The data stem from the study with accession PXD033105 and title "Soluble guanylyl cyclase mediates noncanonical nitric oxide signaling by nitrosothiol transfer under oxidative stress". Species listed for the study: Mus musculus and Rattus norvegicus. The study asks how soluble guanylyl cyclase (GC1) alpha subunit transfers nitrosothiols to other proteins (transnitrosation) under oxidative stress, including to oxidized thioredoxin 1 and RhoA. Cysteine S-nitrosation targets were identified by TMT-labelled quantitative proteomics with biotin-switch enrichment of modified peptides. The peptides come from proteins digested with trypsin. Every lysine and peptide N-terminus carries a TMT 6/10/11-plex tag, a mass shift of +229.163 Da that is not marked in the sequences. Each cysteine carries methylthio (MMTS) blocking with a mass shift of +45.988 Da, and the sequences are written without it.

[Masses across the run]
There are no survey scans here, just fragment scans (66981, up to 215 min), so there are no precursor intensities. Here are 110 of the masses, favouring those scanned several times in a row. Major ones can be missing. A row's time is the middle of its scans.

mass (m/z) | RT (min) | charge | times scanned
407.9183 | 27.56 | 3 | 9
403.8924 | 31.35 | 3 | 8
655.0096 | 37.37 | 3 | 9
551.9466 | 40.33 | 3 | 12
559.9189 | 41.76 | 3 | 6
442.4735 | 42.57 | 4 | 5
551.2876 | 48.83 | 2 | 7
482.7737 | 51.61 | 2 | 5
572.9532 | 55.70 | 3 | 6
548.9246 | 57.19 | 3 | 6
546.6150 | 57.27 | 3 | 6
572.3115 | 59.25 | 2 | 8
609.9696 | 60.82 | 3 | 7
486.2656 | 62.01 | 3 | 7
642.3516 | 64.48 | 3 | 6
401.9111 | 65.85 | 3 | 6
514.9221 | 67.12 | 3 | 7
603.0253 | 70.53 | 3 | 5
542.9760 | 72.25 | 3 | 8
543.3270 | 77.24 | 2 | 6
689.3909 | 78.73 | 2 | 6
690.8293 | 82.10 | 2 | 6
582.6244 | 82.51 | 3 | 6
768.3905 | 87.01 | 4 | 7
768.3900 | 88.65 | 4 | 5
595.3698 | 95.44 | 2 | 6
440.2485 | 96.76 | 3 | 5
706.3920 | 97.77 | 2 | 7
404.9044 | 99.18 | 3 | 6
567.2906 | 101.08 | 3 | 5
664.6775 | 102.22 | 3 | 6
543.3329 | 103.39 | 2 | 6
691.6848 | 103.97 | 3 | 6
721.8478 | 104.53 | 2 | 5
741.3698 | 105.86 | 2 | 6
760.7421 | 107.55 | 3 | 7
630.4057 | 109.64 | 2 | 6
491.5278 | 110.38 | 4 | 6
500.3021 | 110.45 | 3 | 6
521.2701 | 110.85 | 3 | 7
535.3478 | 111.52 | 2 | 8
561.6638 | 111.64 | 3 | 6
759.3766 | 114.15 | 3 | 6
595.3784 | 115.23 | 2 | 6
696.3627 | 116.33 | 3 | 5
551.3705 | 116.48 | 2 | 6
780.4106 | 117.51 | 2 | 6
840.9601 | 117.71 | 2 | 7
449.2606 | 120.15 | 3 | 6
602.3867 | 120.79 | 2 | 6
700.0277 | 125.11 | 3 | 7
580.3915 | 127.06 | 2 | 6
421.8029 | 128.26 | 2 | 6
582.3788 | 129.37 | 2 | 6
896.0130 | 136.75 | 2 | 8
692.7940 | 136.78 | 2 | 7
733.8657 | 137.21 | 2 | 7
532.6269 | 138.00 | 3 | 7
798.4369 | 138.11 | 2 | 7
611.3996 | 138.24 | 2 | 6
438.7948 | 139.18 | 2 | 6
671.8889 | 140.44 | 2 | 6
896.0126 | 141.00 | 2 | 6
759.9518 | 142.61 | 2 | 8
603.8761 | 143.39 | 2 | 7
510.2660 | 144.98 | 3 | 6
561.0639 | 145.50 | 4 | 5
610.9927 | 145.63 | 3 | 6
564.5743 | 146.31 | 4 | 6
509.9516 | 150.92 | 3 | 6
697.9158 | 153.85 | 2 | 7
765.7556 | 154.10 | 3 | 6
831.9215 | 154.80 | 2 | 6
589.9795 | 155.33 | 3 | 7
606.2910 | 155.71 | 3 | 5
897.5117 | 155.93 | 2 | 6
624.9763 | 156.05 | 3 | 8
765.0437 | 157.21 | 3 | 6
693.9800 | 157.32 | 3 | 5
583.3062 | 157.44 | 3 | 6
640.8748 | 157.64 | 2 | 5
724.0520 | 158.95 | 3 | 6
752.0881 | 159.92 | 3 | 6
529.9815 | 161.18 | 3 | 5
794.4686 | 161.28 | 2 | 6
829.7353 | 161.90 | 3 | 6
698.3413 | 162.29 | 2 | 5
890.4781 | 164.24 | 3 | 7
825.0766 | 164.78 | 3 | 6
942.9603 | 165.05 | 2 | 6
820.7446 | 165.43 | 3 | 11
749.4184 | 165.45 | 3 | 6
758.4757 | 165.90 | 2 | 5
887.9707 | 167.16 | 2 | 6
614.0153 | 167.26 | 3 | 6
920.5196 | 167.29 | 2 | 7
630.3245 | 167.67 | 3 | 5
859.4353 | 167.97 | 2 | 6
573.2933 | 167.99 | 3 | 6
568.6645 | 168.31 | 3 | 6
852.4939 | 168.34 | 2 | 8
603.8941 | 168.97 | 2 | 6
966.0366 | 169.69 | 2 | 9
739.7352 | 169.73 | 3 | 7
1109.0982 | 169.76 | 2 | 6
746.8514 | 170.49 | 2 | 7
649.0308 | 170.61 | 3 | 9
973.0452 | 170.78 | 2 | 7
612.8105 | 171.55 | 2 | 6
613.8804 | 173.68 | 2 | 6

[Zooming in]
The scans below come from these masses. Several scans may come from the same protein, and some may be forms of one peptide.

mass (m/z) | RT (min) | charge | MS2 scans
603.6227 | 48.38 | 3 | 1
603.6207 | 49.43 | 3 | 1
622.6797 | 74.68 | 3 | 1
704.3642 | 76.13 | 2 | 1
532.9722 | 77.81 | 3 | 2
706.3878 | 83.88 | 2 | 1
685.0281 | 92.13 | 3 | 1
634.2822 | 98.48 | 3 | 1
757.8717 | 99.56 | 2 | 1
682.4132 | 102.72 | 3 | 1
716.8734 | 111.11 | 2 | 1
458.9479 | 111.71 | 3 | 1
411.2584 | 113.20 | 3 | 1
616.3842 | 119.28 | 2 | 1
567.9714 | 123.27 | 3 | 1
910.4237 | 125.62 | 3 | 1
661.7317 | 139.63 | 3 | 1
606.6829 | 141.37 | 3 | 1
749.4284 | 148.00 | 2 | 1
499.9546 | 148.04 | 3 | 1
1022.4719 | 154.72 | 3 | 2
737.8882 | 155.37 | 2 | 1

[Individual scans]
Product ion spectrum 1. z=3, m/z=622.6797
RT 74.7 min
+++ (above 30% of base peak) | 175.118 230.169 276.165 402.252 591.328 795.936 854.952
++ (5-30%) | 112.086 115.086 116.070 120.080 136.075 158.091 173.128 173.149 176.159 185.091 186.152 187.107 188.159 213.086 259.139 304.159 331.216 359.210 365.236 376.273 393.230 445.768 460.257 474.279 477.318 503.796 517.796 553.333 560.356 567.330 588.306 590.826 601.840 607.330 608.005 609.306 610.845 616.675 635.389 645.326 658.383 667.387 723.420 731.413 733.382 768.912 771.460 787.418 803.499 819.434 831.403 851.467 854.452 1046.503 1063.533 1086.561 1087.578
Peptide: TKDSGSVSLQETR - 0.99
From: STE20-like serine/threonine-protein kinase (Slk, O08815, Rattus norvegicus)
Assigned peaks:
112.086  R-NH3 immonium
158.091  y1-NH3
175.118  y1
187.107  SV internal
230.169  whole tag
259.139  y2-NH3
276.165  y2
331.216  b1
402.252  b3++
445.768  b4++
474.279  b5++
517.796  b6++
567.330  b7++
601.840  b8-H2O++
610.845  b8++
616.675  prec-H2O+++
658.383  b9-H2O++
667.387  b9++
731.413  b10++
733.382  y6
787.418  b11-NH3++
795.936  b11++
803.499  b3
1046.503  y10-NH3
1063.533  y10

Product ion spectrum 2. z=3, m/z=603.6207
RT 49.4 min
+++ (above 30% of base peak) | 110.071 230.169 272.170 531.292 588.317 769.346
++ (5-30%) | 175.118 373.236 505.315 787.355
Peptide: ATEGPEAHGAEEEPR - 0.90
From: STE20-like serine/threonine-protein kinase (Slk, O08815, Rattus norvegicus)
Assigned peaks:
110.071  H immonium
175.118  y1
230.169  whole tag
272.170  y2
531.292  b3
588.317  b4
769.346  b13++
787.355  y7

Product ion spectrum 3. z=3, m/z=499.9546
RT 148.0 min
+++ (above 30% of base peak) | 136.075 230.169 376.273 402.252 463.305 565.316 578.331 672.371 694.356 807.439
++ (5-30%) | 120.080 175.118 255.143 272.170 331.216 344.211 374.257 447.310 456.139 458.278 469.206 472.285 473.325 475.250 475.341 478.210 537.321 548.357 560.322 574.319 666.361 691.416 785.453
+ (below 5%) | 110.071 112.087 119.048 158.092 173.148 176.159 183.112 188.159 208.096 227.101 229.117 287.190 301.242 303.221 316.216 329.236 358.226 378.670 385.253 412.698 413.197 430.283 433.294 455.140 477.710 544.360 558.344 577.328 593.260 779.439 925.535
Peptide: TAYELLDSK - 0.99
From: Protein fem-1 homolog A (Fem1a, Q4V890, Rattus norvegicus) (or a close relative)
Assigned peaks:
136.075  Y immonium
229.117  LD internal
230.169  whole tag
303.221  a1
331.216  b1
374.257  a2
376.273  y1
402.252  b2
463.305  y2
537.321  a3
560.322  y3-H2O
565.316  b3
578.331  y3
666.361  a4
691.416  y4
694.356  b4
807.439  b5

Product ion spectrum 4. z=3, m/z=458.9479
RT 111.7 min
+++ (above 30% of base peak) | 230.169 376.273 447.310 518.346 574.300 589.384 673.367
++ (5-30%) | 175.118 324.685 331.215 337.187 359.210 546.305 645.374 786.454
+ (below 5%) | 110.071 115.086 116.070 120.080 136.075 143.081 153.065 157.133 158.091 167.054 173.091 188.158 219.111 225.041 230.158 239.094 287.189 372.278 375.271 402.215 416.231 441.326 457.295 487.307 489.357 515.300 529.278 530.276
Peptide: ETNVLAAAK - 0.99
From: STE20-like serine/threonine-protein kinase (Slk, O08815, Rattus norvegicus)
Assigned peaks:
115.086  AA-CO internal
143.081  AA internal
230.169  whole tag
331.215  a1
359.210  b1
376.273  y1
447.310  y2
518.346  y3
546.305  a3
574.300  b3
589.384  y4
645.374  a4
673.367  b4
786.454  b5

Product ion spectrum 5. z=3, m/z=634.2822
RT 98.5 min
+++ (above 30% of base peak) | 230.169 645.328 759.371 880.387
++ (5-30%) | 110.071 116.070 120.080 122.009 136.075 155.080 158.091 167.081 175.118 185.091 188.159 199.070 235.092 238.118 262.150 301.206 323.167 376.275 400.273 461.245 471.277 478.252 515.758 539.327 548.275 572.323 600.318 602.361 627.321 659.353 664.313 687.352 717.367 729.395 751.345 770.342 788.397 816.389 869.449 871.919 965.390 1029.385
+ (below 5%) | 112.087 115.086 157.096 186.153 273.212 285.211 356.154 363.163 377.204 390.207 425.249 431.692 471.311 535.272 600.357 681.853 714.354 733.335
Peptide: M[+15.9949]TGESECLNPSAQSR - 0.99
From: STE20-like serine/threonine-protein kinase (Slk, O08815, Rattus norvegicus)
Assigned peaks:
112.087  R-NH3 immonium
157.096  PS-CO internal
158.091  y1-NH3
167.081  PS-H2O internal
175.118  y1
185.091  PS internal
230.169  whole tag
262.150  y2
323.167  y6++
377.204  b1
390.207  y3
461.245  y4
471.277  b3-CH4SO
478.252  b2
535.272  b3
548.275  y5
600.318  b4-CH4SO
627.321  y6-H2O
645.328  y6
664.313  b4
687.352  b5-CH4SO
733.335  b5-H2O
751.345  b5
759.371  y7
816.389  b6-CH4SO
880.387  b6
965.390  b7-CH4SO
1029.385  b7

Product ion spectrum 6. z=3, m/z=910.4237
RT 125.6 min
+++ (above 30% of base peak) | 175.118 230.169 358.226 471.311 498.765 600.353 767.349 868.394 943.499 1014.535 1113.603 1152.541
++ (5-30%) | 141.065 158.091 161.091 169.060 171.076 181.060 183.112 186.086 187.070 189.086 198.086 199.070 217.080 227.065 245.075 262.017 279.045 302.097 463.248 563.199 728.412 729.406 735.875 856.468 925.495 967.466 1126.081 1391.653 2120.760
Peptide: QLEQQSAVCEGEGQVTSTSESTR - 0.99
From: STE20-like serine/threonine-protein kinase (Slk, O08815, Rattus norvegicus)
Assigned peaks:
158.091  y1-NH3
161.091  TS-CO internal
169.060  EG-H2O internal
171.076  TS-H2O internal
175.118  y1
186.086  GQ internal
187.070  EG internal
189.086  TS internal
199.070  SE-H2O internal
217.080  SE internal
230.169  whole tag
279.045  CE internal
358.226  b1
471.311  b2
600.353  b3
728.412  b4
767.349  y7
856.468  b5
868.394  y8
925.495  b6-H2O
943.499  b6
967.466  y9
1014.535  b7
1113.603  b8
1152.541  y11
1391.653  b10

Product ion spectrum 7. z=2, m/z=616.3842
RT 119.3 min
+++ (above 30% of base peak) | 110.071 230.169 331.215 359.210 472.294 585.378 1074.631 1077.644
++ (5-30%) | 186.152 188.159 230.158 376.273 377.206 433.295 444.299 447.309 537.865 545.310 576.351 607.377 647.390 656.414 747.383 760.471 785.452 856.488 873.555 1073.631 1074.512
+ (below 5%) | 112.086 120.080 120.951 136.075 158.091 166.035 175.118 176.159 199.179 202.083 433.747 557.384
Peptide: ELIAEAK - 0.95
From: STE20-like serine/threonine-protein kinase (Slk, O08815, Rattus norvegicus) (or a close relative)
Assigned peaks:
230.169  whole tag
331.215  a1
359.210  b1
376.273  y1
444.299  a2
447.309  y2
472.294  b2
557.384  a3
576.351  y3
585.378  b3
607.377  prec-H2O++
647.390  y4
656.414  b4
760.471  y5
785.452  b5
856.488  b6
873.555  y6

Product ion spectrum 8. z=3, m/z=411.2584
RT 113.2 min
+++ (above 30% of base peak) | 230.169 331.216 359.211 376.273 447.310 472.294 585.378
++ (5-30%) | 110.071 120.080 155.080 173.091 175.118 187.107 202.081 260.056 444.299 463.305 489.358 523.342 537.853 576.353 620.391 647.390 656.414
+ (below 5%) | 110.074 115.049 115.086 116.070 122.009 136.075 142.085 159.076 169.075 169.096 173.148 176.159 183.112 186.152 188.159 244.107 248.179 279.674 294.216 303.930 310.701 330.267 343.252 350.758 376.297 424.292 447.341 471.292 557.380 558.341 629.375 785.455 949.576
Same neutral mass as scan 7, at another charge, but 6 min earlier. Shared peaks include scan 7's b2, b3, b4, b5, y1, y2, y3 and y4.
Peptide: ELIAEAK - 0.95
From: STE20-like serine/threonine-protein kinase (Slk, O08815, Rattus norvegicus) (or a close relative)
Assigned peaks:
230.169  whole tag
279.674  y3-H2O++
331.216  a1
359.211  b1
376.273  y1
444.299  a2
447.310  y2
472.294  b2
557.380  a3
558.341  y3-H2O
576.353  y3
585.378  b3
629.375  y4-H2O
647.390  y4
656.414  b4
785.455  b5

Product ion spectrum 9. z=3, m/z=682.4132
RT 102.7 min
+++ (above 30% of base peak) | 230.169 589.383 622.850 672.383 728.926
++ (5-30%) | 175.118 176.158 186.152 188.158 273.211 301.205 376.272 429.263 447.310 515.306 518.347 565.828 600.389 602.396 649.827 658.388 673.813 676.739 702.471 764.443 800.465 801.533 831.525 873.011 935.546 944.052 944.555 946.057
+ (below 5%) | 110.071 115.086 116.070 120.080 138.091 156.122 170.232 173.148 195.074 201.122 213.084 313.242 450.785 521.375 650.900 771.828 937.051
Relative to scan 4, the neutral mass is about 670.40 Da heavier. Recurring here: that scan's y1, y2, y3 and y4.
Peptide: AQNKETNVLAAAK - 0.99
From: STE20-like serine/threonine-protein kinase (Slk, O08815, Rattus norvegicus)
Assigned peaks:
230.169  whole tag
273.211  a1
301.205  b1
376.272  y1
429.263  b2
447.310  y2
450.785  b4++
515.306  b5++
518.347  y3
565.828  b6++
589.383  y4
622.850  b7++
672.383  b8++
676.739  prec-NH3+++
702.471  y5
728.926  b9++
764.443  b10++
800.465  y11-NH3++
801.533  y6
873.011  y12++

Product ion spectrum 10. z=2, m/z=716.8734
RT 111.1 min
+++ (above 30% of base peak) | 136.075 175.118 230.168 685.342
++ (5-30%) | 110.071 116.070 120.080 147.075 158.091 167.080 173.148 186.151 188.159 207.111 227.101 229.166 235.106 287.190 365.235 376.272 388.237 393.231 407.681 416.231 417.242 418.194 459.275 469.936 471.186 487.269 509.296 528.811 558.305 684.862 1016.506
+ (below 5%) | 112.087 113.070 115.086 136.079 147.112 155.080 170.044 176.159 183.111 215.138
Peptide: GEAATELDLER - 0.99
From: STE20-like serine/threonine-protein kinase (Slk, O08815, Rattus norvegicus)
Assigned peaks:
112.087  R-NH3 immonium
158.091  y1-NH3
175.118  y1
230.168  whole tag
287.190  b1
388.237  a2
416.231  b2
417.242  y3
459.275  a3
487.269  b3
558.305  b4
1016.506  b8

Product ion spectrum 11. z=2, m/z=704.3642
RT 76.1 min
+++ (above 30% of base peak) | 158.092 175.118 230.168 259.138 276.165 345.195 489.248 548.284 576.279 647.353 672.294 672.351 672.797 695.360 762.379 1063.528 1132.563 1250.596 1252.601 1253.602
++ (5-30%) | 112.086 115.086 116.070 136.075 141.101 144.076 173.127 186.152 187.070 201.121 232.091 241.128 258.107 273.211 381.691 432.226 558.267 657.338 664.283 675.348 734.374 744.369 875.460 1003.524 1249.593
Relative to scan 1, this peptide measures about 458.30 Da lighter. The peaks in common include scan 1's y1, y2 and y10. Moved by the same mass: scan 1's b3 to 345.195 (b1 here).
Peptide: DSGSVSLQETR - 0.99
From: STE20-like serine/threonine-protein kinase (Slk, O08815, Rattus norvegicus)
Assigned peaks:
112.086  R-NH3 immonium
158.092  y1-NH3
173.127  SL-CO internal
175.118  y1
201.121  SL internal
230.168  whole tag
232.091  SGS internal
258.107  QE internal
259.138  y2-NH3
276.165  y2
345.195  b1
432.226  b2
489.248  b3
548.284  a4
558.267  b4-H2O
576.279  b4
647.353  a5
657.338  b5-H2O
675.348  b5
695.360  prec-H2O++
744.369  b6-H2O
762.379  b6
875.460  b7
1003.524  b8
1063.528  y10
1132.563  b9

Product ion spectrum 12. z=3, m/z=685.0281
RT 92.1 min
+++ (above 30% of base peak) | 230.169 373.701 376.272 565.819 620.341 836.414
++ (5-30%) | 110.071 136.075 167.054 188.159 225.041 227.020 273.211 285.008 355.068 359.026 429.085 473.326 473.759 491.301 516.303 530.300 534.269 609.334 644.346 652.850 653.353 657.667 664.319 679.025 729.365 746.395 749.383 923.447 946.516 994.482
Peptide: RASSDLSIASSEEDK - 0.99
From: STE20-like serine/threonine-protein kinase (Slk, O08815, Rattus norvegicus)
Assigned peaks:
230.169  whole tag
373.701  b5++
376.272  y1
473.759  b7++
491.301  y2
530.300  b8++
565.819  b9++
609.334  b10++
620.341  y3
652.850  b11++
653.353  b11++ isotope
679.025  prec-H2O+++
729.365  b5-NH3
746.395  b5
749.383  y4
836.414  y5
923.447  y6
946.516  b7
994.482  y7

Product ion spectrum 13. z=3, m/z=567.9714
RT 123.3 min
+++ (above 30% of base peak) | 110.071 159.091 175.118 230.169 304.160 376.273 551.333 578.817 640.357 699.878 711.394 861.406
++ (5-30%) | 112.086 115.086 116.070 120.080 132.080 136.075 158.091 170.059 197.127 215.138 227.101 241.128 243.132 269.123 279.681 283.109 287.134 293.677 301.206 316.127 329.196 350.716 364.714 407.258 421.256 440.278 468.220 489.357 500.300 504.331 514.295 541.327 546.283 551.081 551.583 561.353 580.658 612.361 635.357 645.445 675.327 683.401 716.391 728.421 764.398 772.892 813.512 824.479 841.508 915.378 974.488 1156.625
Peptide: AREAAIWELEER - 0.99
From: STE20-like serine/threonine-protein kinase (Slk, O08815, Rattus norvegicus)
Assigned peaks:
112.086  R-NH3 immonium
158.091  y1-NH3
159.091  W immonium
175.118  y1
215.138  EL-CO internal
230.169  whole tag
243.132  EL internal
287.134  y2-NH3
293.677  b3++
301.206  b1
304.160  y2
316.127  WE internal
329.196  b4++
364.714  b5++
421.256  b6++
440.278  b2-NH3
514.295  b7++
546.283  y4
578.817  b8++
635.357  b9++
640.357  b4-NH3
675.327  y5
699.878  b10++
711.394  b5-NH3
728.421  b5
764.398  b11++
813.512  a6
824.479  b6-NH3
841.508  b6
861.406  y6
974.488  y7
1156.625  b8

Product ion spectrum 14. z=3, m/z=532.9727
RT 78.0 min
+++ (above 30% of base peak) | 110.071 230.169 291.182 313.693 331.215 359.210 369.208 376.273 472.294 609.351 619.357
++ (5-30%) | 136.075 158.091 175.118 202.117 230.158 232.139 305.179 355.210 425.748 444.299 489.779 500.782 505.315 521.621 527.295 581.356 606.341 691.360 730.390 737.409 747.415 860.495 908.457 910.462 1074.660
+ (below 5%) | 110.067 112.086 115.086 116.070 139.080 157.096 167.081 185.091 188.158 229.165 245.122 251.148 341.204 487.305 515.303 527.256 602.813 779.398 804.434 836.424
Peptide: ELHQLQNEK - 0.99
From: STE20-like serine/threonine-protein kinase (Slk, O08815, Rattus norvegicus)
Assigned peaks:
110.071  H immonium
230.169  whole tag
251.148  LH internal
305.179  b3++
331.215  a1
359.210  b1
369.208  b4++
376.273  y1
425.748  b5++
444.299  a2
472.294  b2
487.305  y2-H2O
489.779  b6++
505.315  y2
527.295  prec-NH3+++
581.356  a3
602.813  b8-NH3++
609.351  b3
619.357  y3
730.390  y4-NH3
737.409  b4
747.415  y4
860.495  y5

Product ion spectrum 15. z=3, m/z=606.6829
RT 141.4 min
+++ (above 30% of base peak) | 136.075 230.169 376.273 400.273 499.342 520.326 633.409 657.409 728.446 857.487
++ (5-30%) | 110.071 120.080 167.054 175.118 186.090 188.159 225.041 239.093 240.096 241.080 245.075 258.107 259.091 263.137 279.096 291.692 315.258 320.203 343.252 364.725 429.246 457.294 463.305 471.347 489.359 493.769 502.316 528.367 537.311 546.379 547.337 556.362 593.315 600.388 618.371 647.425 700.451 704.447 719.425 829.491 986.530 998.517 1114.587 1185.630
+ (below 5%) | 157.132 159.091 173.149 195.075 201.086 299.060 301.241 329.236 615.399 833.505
Peptide: LGVTGAEEQALGSK - 0.99
From: STE20-like serine/threonine-protein kinase (Slk, O08815, Rattus norvegicus)
Assigned peaks:
201.086  AE internal
230.169  whole tag
240.096  EQ-H2O internal
241.080  EE-H2O internal
258.107  EQ internal
259.091  EE internal
315.258  a1
343.252  b1
376.273  y1
400.273  b2
463.305  y2
471.347  a3
499.342  b3
502.316  y3-H2O
520.326  y3
600.388  b4
615.399  y4-H2O
633.409  y4
657.409  b5
700.451  a6
704.447  y5
728.446  b6
829.491  a7
857.487  b7
986.530  b8
1114.587  b9
1185.630  b10

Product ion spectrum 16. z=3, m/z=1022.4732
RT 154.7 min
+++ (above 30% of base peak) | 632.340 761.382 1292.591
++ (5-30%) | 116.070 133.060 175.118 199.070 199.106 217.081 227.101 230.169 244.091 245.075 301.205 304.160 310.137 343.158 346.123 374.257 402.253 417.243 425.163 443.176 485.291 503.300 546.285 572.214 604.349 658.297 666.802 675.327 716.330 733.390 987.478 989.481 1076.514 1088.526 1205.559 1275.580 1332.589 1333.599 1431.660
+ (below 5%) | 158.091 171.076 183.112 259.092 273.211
Peptide: ATTEEPETDEVDQVSESNSIEELER - 0.99
From: STE20-like serine/threonine-protein kinase (Slk, O08815, Rattus norvegicus)
Assigned peaks:
158.091  y1-NH3
175.118  y1
199.070  TD-H2O internal
199.106  EP-CO internal
217.081  TD internal
227.101  EP internal
230.169  whole tag
244.091  DQ internal
245.075  DE internal
259.092  EE internal
273.211  a1
301.205  b1
304.160  y2
343.158  VDQ internal
346.123  ETD internal
374.257  a2
402.253  b2
417.243  y3
443.176  PETD internal
485.291  b3-H2O
503.300  b3
546.285  y4
572.214  PETDE internal
604.349  a4
632.340  b4
658.297  y5-NH3
675.327  y5
733.390  a5
761.382  b5
987.478  b7
989.481  y8
1076.514  y9
1088.526  b8
1205.559  y10
1292.591  y11
1332.589  b10
1333.599  b10 isotope
1431.660  b11

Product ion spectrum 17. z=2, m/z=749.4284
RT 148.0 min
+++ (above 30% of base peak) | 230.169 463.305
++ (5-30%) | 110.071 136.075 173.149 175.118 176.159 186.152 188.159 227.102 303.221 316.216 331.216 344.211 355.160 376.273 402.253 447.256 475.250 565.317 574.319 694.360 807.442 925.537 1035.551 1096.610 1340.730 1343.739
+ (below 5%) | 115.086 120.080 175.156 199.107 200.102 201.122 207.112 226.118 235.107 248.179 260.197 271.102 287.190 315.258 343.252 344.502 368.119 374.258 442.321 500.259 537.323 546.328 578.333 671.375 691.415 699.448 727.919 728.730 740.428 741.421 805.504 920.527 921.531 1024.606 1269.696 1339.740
The same neutral mass as scan 3, at another charge and at about the same time. The peaks in common include that scan's b2, b3, b4, b5, y1, y2, y3 and y4.
Peptide: TAYELLDSK - 0.99
From: Protein fem-1 homolog A (Fem1a, Q4V890, Rattus norvegicus) (or a close relative)
Assigned peaks:
136.075  Y immonium
230.169  whole tag
303.221  a1
331.216  b1
374.258  a2
376.273  y1
402.253  b2
463.305  y2
537.323  a3
565.317  b3
578.333  y3
691.415  y4
694.360  b4
740.428  prec-H2O++
807.442  b5
920.527  b6
921.531  b6 isotope
1035.551  b7
1096.610  y7

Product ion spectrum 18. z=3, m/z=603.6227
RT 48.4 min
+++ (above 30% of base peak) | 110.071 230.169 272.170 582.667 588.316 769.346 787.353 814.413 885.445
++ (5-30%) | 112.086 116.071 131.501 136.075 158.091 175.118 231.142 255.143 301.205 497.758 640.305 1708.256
Same precursor as scan 2. The peaks in common include scan 2's b4, b13++, y1, y2 and y7.
Peptide: ATEGPEAHGAEEEPR - 0.99
From: STE20-like serine/threonine-protein kinase (Slk, O08815, Rattus norvegicus)
Assigned peaks:
110.071  H immonium
112.086  R-NH3 immonium
158.091  y1-NH3
175.118  y1
230.169  whole tag
255.143  y2-NH3
272.170  y2
301.205  b1
588.316  b4
640.305  b11++
769.346  b13++
787.353  y7
814.413  b6
885.445  b7

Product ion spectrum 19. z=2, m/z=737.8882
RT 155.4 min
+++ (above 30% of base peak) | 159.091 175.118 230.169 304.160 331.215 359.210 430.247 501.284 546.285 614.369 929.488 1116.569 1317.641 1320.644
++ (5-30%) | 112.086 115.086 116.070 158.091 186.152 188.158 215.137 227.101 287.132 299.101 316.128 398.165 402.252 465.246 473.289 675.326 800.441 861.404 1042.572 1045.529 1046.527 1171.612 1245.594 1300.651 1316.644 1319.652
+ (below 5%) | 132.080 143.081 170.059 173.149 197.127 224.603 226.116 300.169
Relative to scan 13, this peptide measures about 227.13 Da lighter. Recurring here: that scan's y1, y2, y4, y5 and y6. Shifted by that mass: that scan's b5 to 501.284 (b3 here), b6 to 614.369 (b4 here), b8 to 929.488 (b6 here).
Peptide: EAAIWELEER - 0.99
From: STE20-like serine/threonine-protein kinase (Slk, O08815, Rattus norvegicus)
Assigned peaks:
112.086  R-NH3 immonium
115.086  AA-CO internal
143.081  AA internal
158.091  y1-NH3
159.091  W immonium
175.118  y1
230.169  whole tag
287.132  y2-NH3
300.169  IW internal
304.160  y2
316.128  WE internal
331.215  a1
359.210  b1
402.252  a2
430.247  b2
473.289  a3
501.284  b3
546.285  y4
614.369  b4
675.326  y5
800.441  b5
861.404  y6
929.488  b6
1042.572  b7
1045.529  y8
1046.527  y8 isotope
1116.569  y9
1171.612  b8
1300.651  b9

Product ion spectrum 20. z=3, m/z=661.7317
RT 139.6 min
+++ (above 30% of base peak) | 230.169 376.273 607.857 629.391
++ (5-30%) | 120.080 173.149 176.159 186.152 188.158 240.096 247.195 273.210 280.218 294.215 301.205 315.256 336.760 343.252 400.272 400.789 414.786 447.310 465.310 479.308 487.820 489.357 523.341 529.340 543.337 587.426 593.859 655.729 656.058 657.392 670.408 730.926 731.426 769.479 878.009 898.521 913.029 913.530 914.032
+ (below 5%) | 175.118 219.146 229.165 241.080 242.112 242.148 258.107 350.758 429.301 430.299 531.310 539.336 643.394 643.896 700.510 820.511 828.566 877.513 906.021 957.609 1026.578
Peptide: KLQEQEVFFK - 0.99
From: STE20-like serine/threonine-protein kinase (Slk, O08815, Rattus norvegicus)
Assigned peaks:
120.080  F immonium
230.169  whole tag
240.096  QE-H2O internal
242.148  LQ internal
258.107  QE internal
294.215  b1++
350.758  b2++
376.273  y1
414.786  b3++
479.308  b4++
523.341  y2
543.337  b5++
587.426  b1
607.857  b6++
655.729  prec-H2O+++
656.058  prec-NH3+++
657.392  b7++
670.408  y3
700.510  b2
730.926  b8++
731.426  b8++ isotope
769.479  y4
828.566  b3
898.521  y5
957.609  b4
1026.578  y6

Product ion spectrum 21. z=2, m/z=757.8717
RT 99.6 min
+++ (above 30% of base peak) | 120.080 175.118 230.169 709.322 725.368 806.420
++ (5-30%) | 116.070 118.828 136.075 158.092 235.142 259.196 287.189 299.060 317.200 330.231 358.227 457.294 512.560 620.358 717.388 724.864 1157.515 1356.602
Peptide: GAVYADSGNFER - 0.99
From: Protein fem-1 homolog A (Fem1a, Q4V890, Rattus norvegicus) (or a close relative)
Assigned peaks:
120.080  F immonium
136.075  Y immonium
158.092  y1-NH3
175.118  y1
230.169  whole tag
259.196  a1
287.189  b1
330.231  a2
358.227  b2
457.294  b3
620.358  b4
709.322  y6
806.420  b6
1157.515  y10

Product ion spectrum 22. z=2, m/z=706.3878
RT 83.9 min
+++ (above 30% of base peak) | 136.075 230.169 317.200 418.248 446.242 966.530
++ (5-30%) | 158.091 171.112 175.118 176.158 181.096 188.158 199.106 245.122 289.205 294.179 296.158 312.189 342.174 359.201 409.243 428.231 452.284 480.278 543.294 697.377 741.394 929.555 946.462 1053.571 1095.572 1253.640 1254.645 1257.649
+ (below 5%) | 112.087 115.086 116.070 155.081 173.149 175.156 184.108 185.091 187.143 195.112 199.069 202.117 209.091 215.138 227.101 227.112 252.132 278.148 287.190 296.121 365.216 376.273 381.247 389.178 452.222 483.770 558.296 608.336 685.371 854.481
Peptide: SEPPTLAQPSR - 0.99
From: STE20-like serine/threonine-protein kinase (Slk, O08815, Rattus norvegicus)
Assigned peaks:
112.087  R-NH3 immonium
158.091  y1-NH3
171.112  PT-CO internal
175.118  y1
181.096  PT-H2O internal
185.091  PS internal
187.143  TL-CO internal
195.112  PP internal
199.106  PT internal
209.091  EP-H2O internal
215.138  TL internal
227.101  EP internal
230.169  whole tag
245.122  y2-NH3
278.148  PPT-H2O internal
289.205  a1
294.179  PTL-H2O internal
296.158  PPT internal
312.189  PTL internal
317.200  b1
342.174  y3-NH3
359.201  y3
409.243  PPTL internal
418.248  a2
428.231  b2-H2O
446.242  b2
480.278  PPTLA internal
483.770  y9++
543.294  b3
558.296  y5
608.336  PPTLAQ internal
697.377  prec-H2O++
741.394  b5
854.481  b6
966.530  y9
1053.571  b8
1095.572  y10

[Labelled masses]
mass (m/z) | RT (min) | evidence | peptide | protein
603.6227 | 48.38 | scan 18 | ATEGPEAHGAEEEPR | Slk
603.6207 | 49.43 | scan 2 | ATEGPEAHGAEEEPR | Slk
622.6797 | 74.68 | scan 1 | TKDSGSVSLQETR | Slk
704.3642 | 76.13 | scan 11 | DSGSVSLQETR | Slk
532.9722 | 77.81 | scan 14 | ELHQLQNEK | Slk
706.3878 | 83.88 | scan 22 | SEPPTLAQPSR | Slk
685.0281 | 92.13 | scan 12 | RASSDLSIASSEEDK | Slk
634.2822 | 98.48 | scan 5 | M[+15.9949]TGESECLNPSAQSR | Slk
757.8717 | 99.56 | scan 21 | GAVYADSGNFER | Fem1a (or a close relative)
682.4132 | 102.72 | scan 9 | AQNKETNVLAAAK | Slk
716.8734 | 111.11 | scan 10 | GEAATELDLER | Slk
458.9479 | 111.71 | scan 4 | ETNVLAAAK | Slk
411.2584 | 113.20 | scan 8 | ELIAEAK | Slk (or a close relative)
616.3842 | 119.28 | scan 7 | ELIAEAK | Slk (or a close relative)
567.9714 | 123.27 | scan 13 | AREAAIWELEER | Slk
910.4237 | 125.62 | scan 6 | QLEQQSAVCEGEGQVTSTSESTR | Slk
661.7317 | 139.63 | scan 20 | KLQEQEVFFK | Slk
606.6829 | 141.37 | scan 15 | LGVTGAEEQALGSK | Slk
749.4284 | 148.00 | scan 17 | TAYELLDSK | Fem1a (or a close relative)
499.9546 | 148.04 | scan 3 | TAYELLDSK | Fem1a (or a close relative)
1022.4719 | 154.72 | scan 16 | ATTEEPETDEVDQVSESNSIEELER | Slk
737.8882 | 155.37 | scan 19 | EAAIWELEER | Slk

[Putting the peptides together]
- Scans 1, 2, 4, 5, 6, 7, 8, 9, 10, 11, 12, 13, 14, 15, 16, 18, 19, 20 and 22: 17 peptides of STE20-like serine/threonine-protein kinase (Slk, O08815, Rattus norvegicus). These scans cover residues 51-63, 250-260, 302-308, 338-352, 585-599, 608-680, 773-785, 971-982, 1112-1120 and 1164-1188 of its 1206 residues. 1 of the peptides could also come from a close relative.
- Scans 3, 17 and 21: 2 peptides of Protein fem-1 homolog A (Fem1a, Q4V890, Rattus norvegicus). These scans cover residues 382-393 and 601-609 of its 654 residues. Each could also come from a close relative.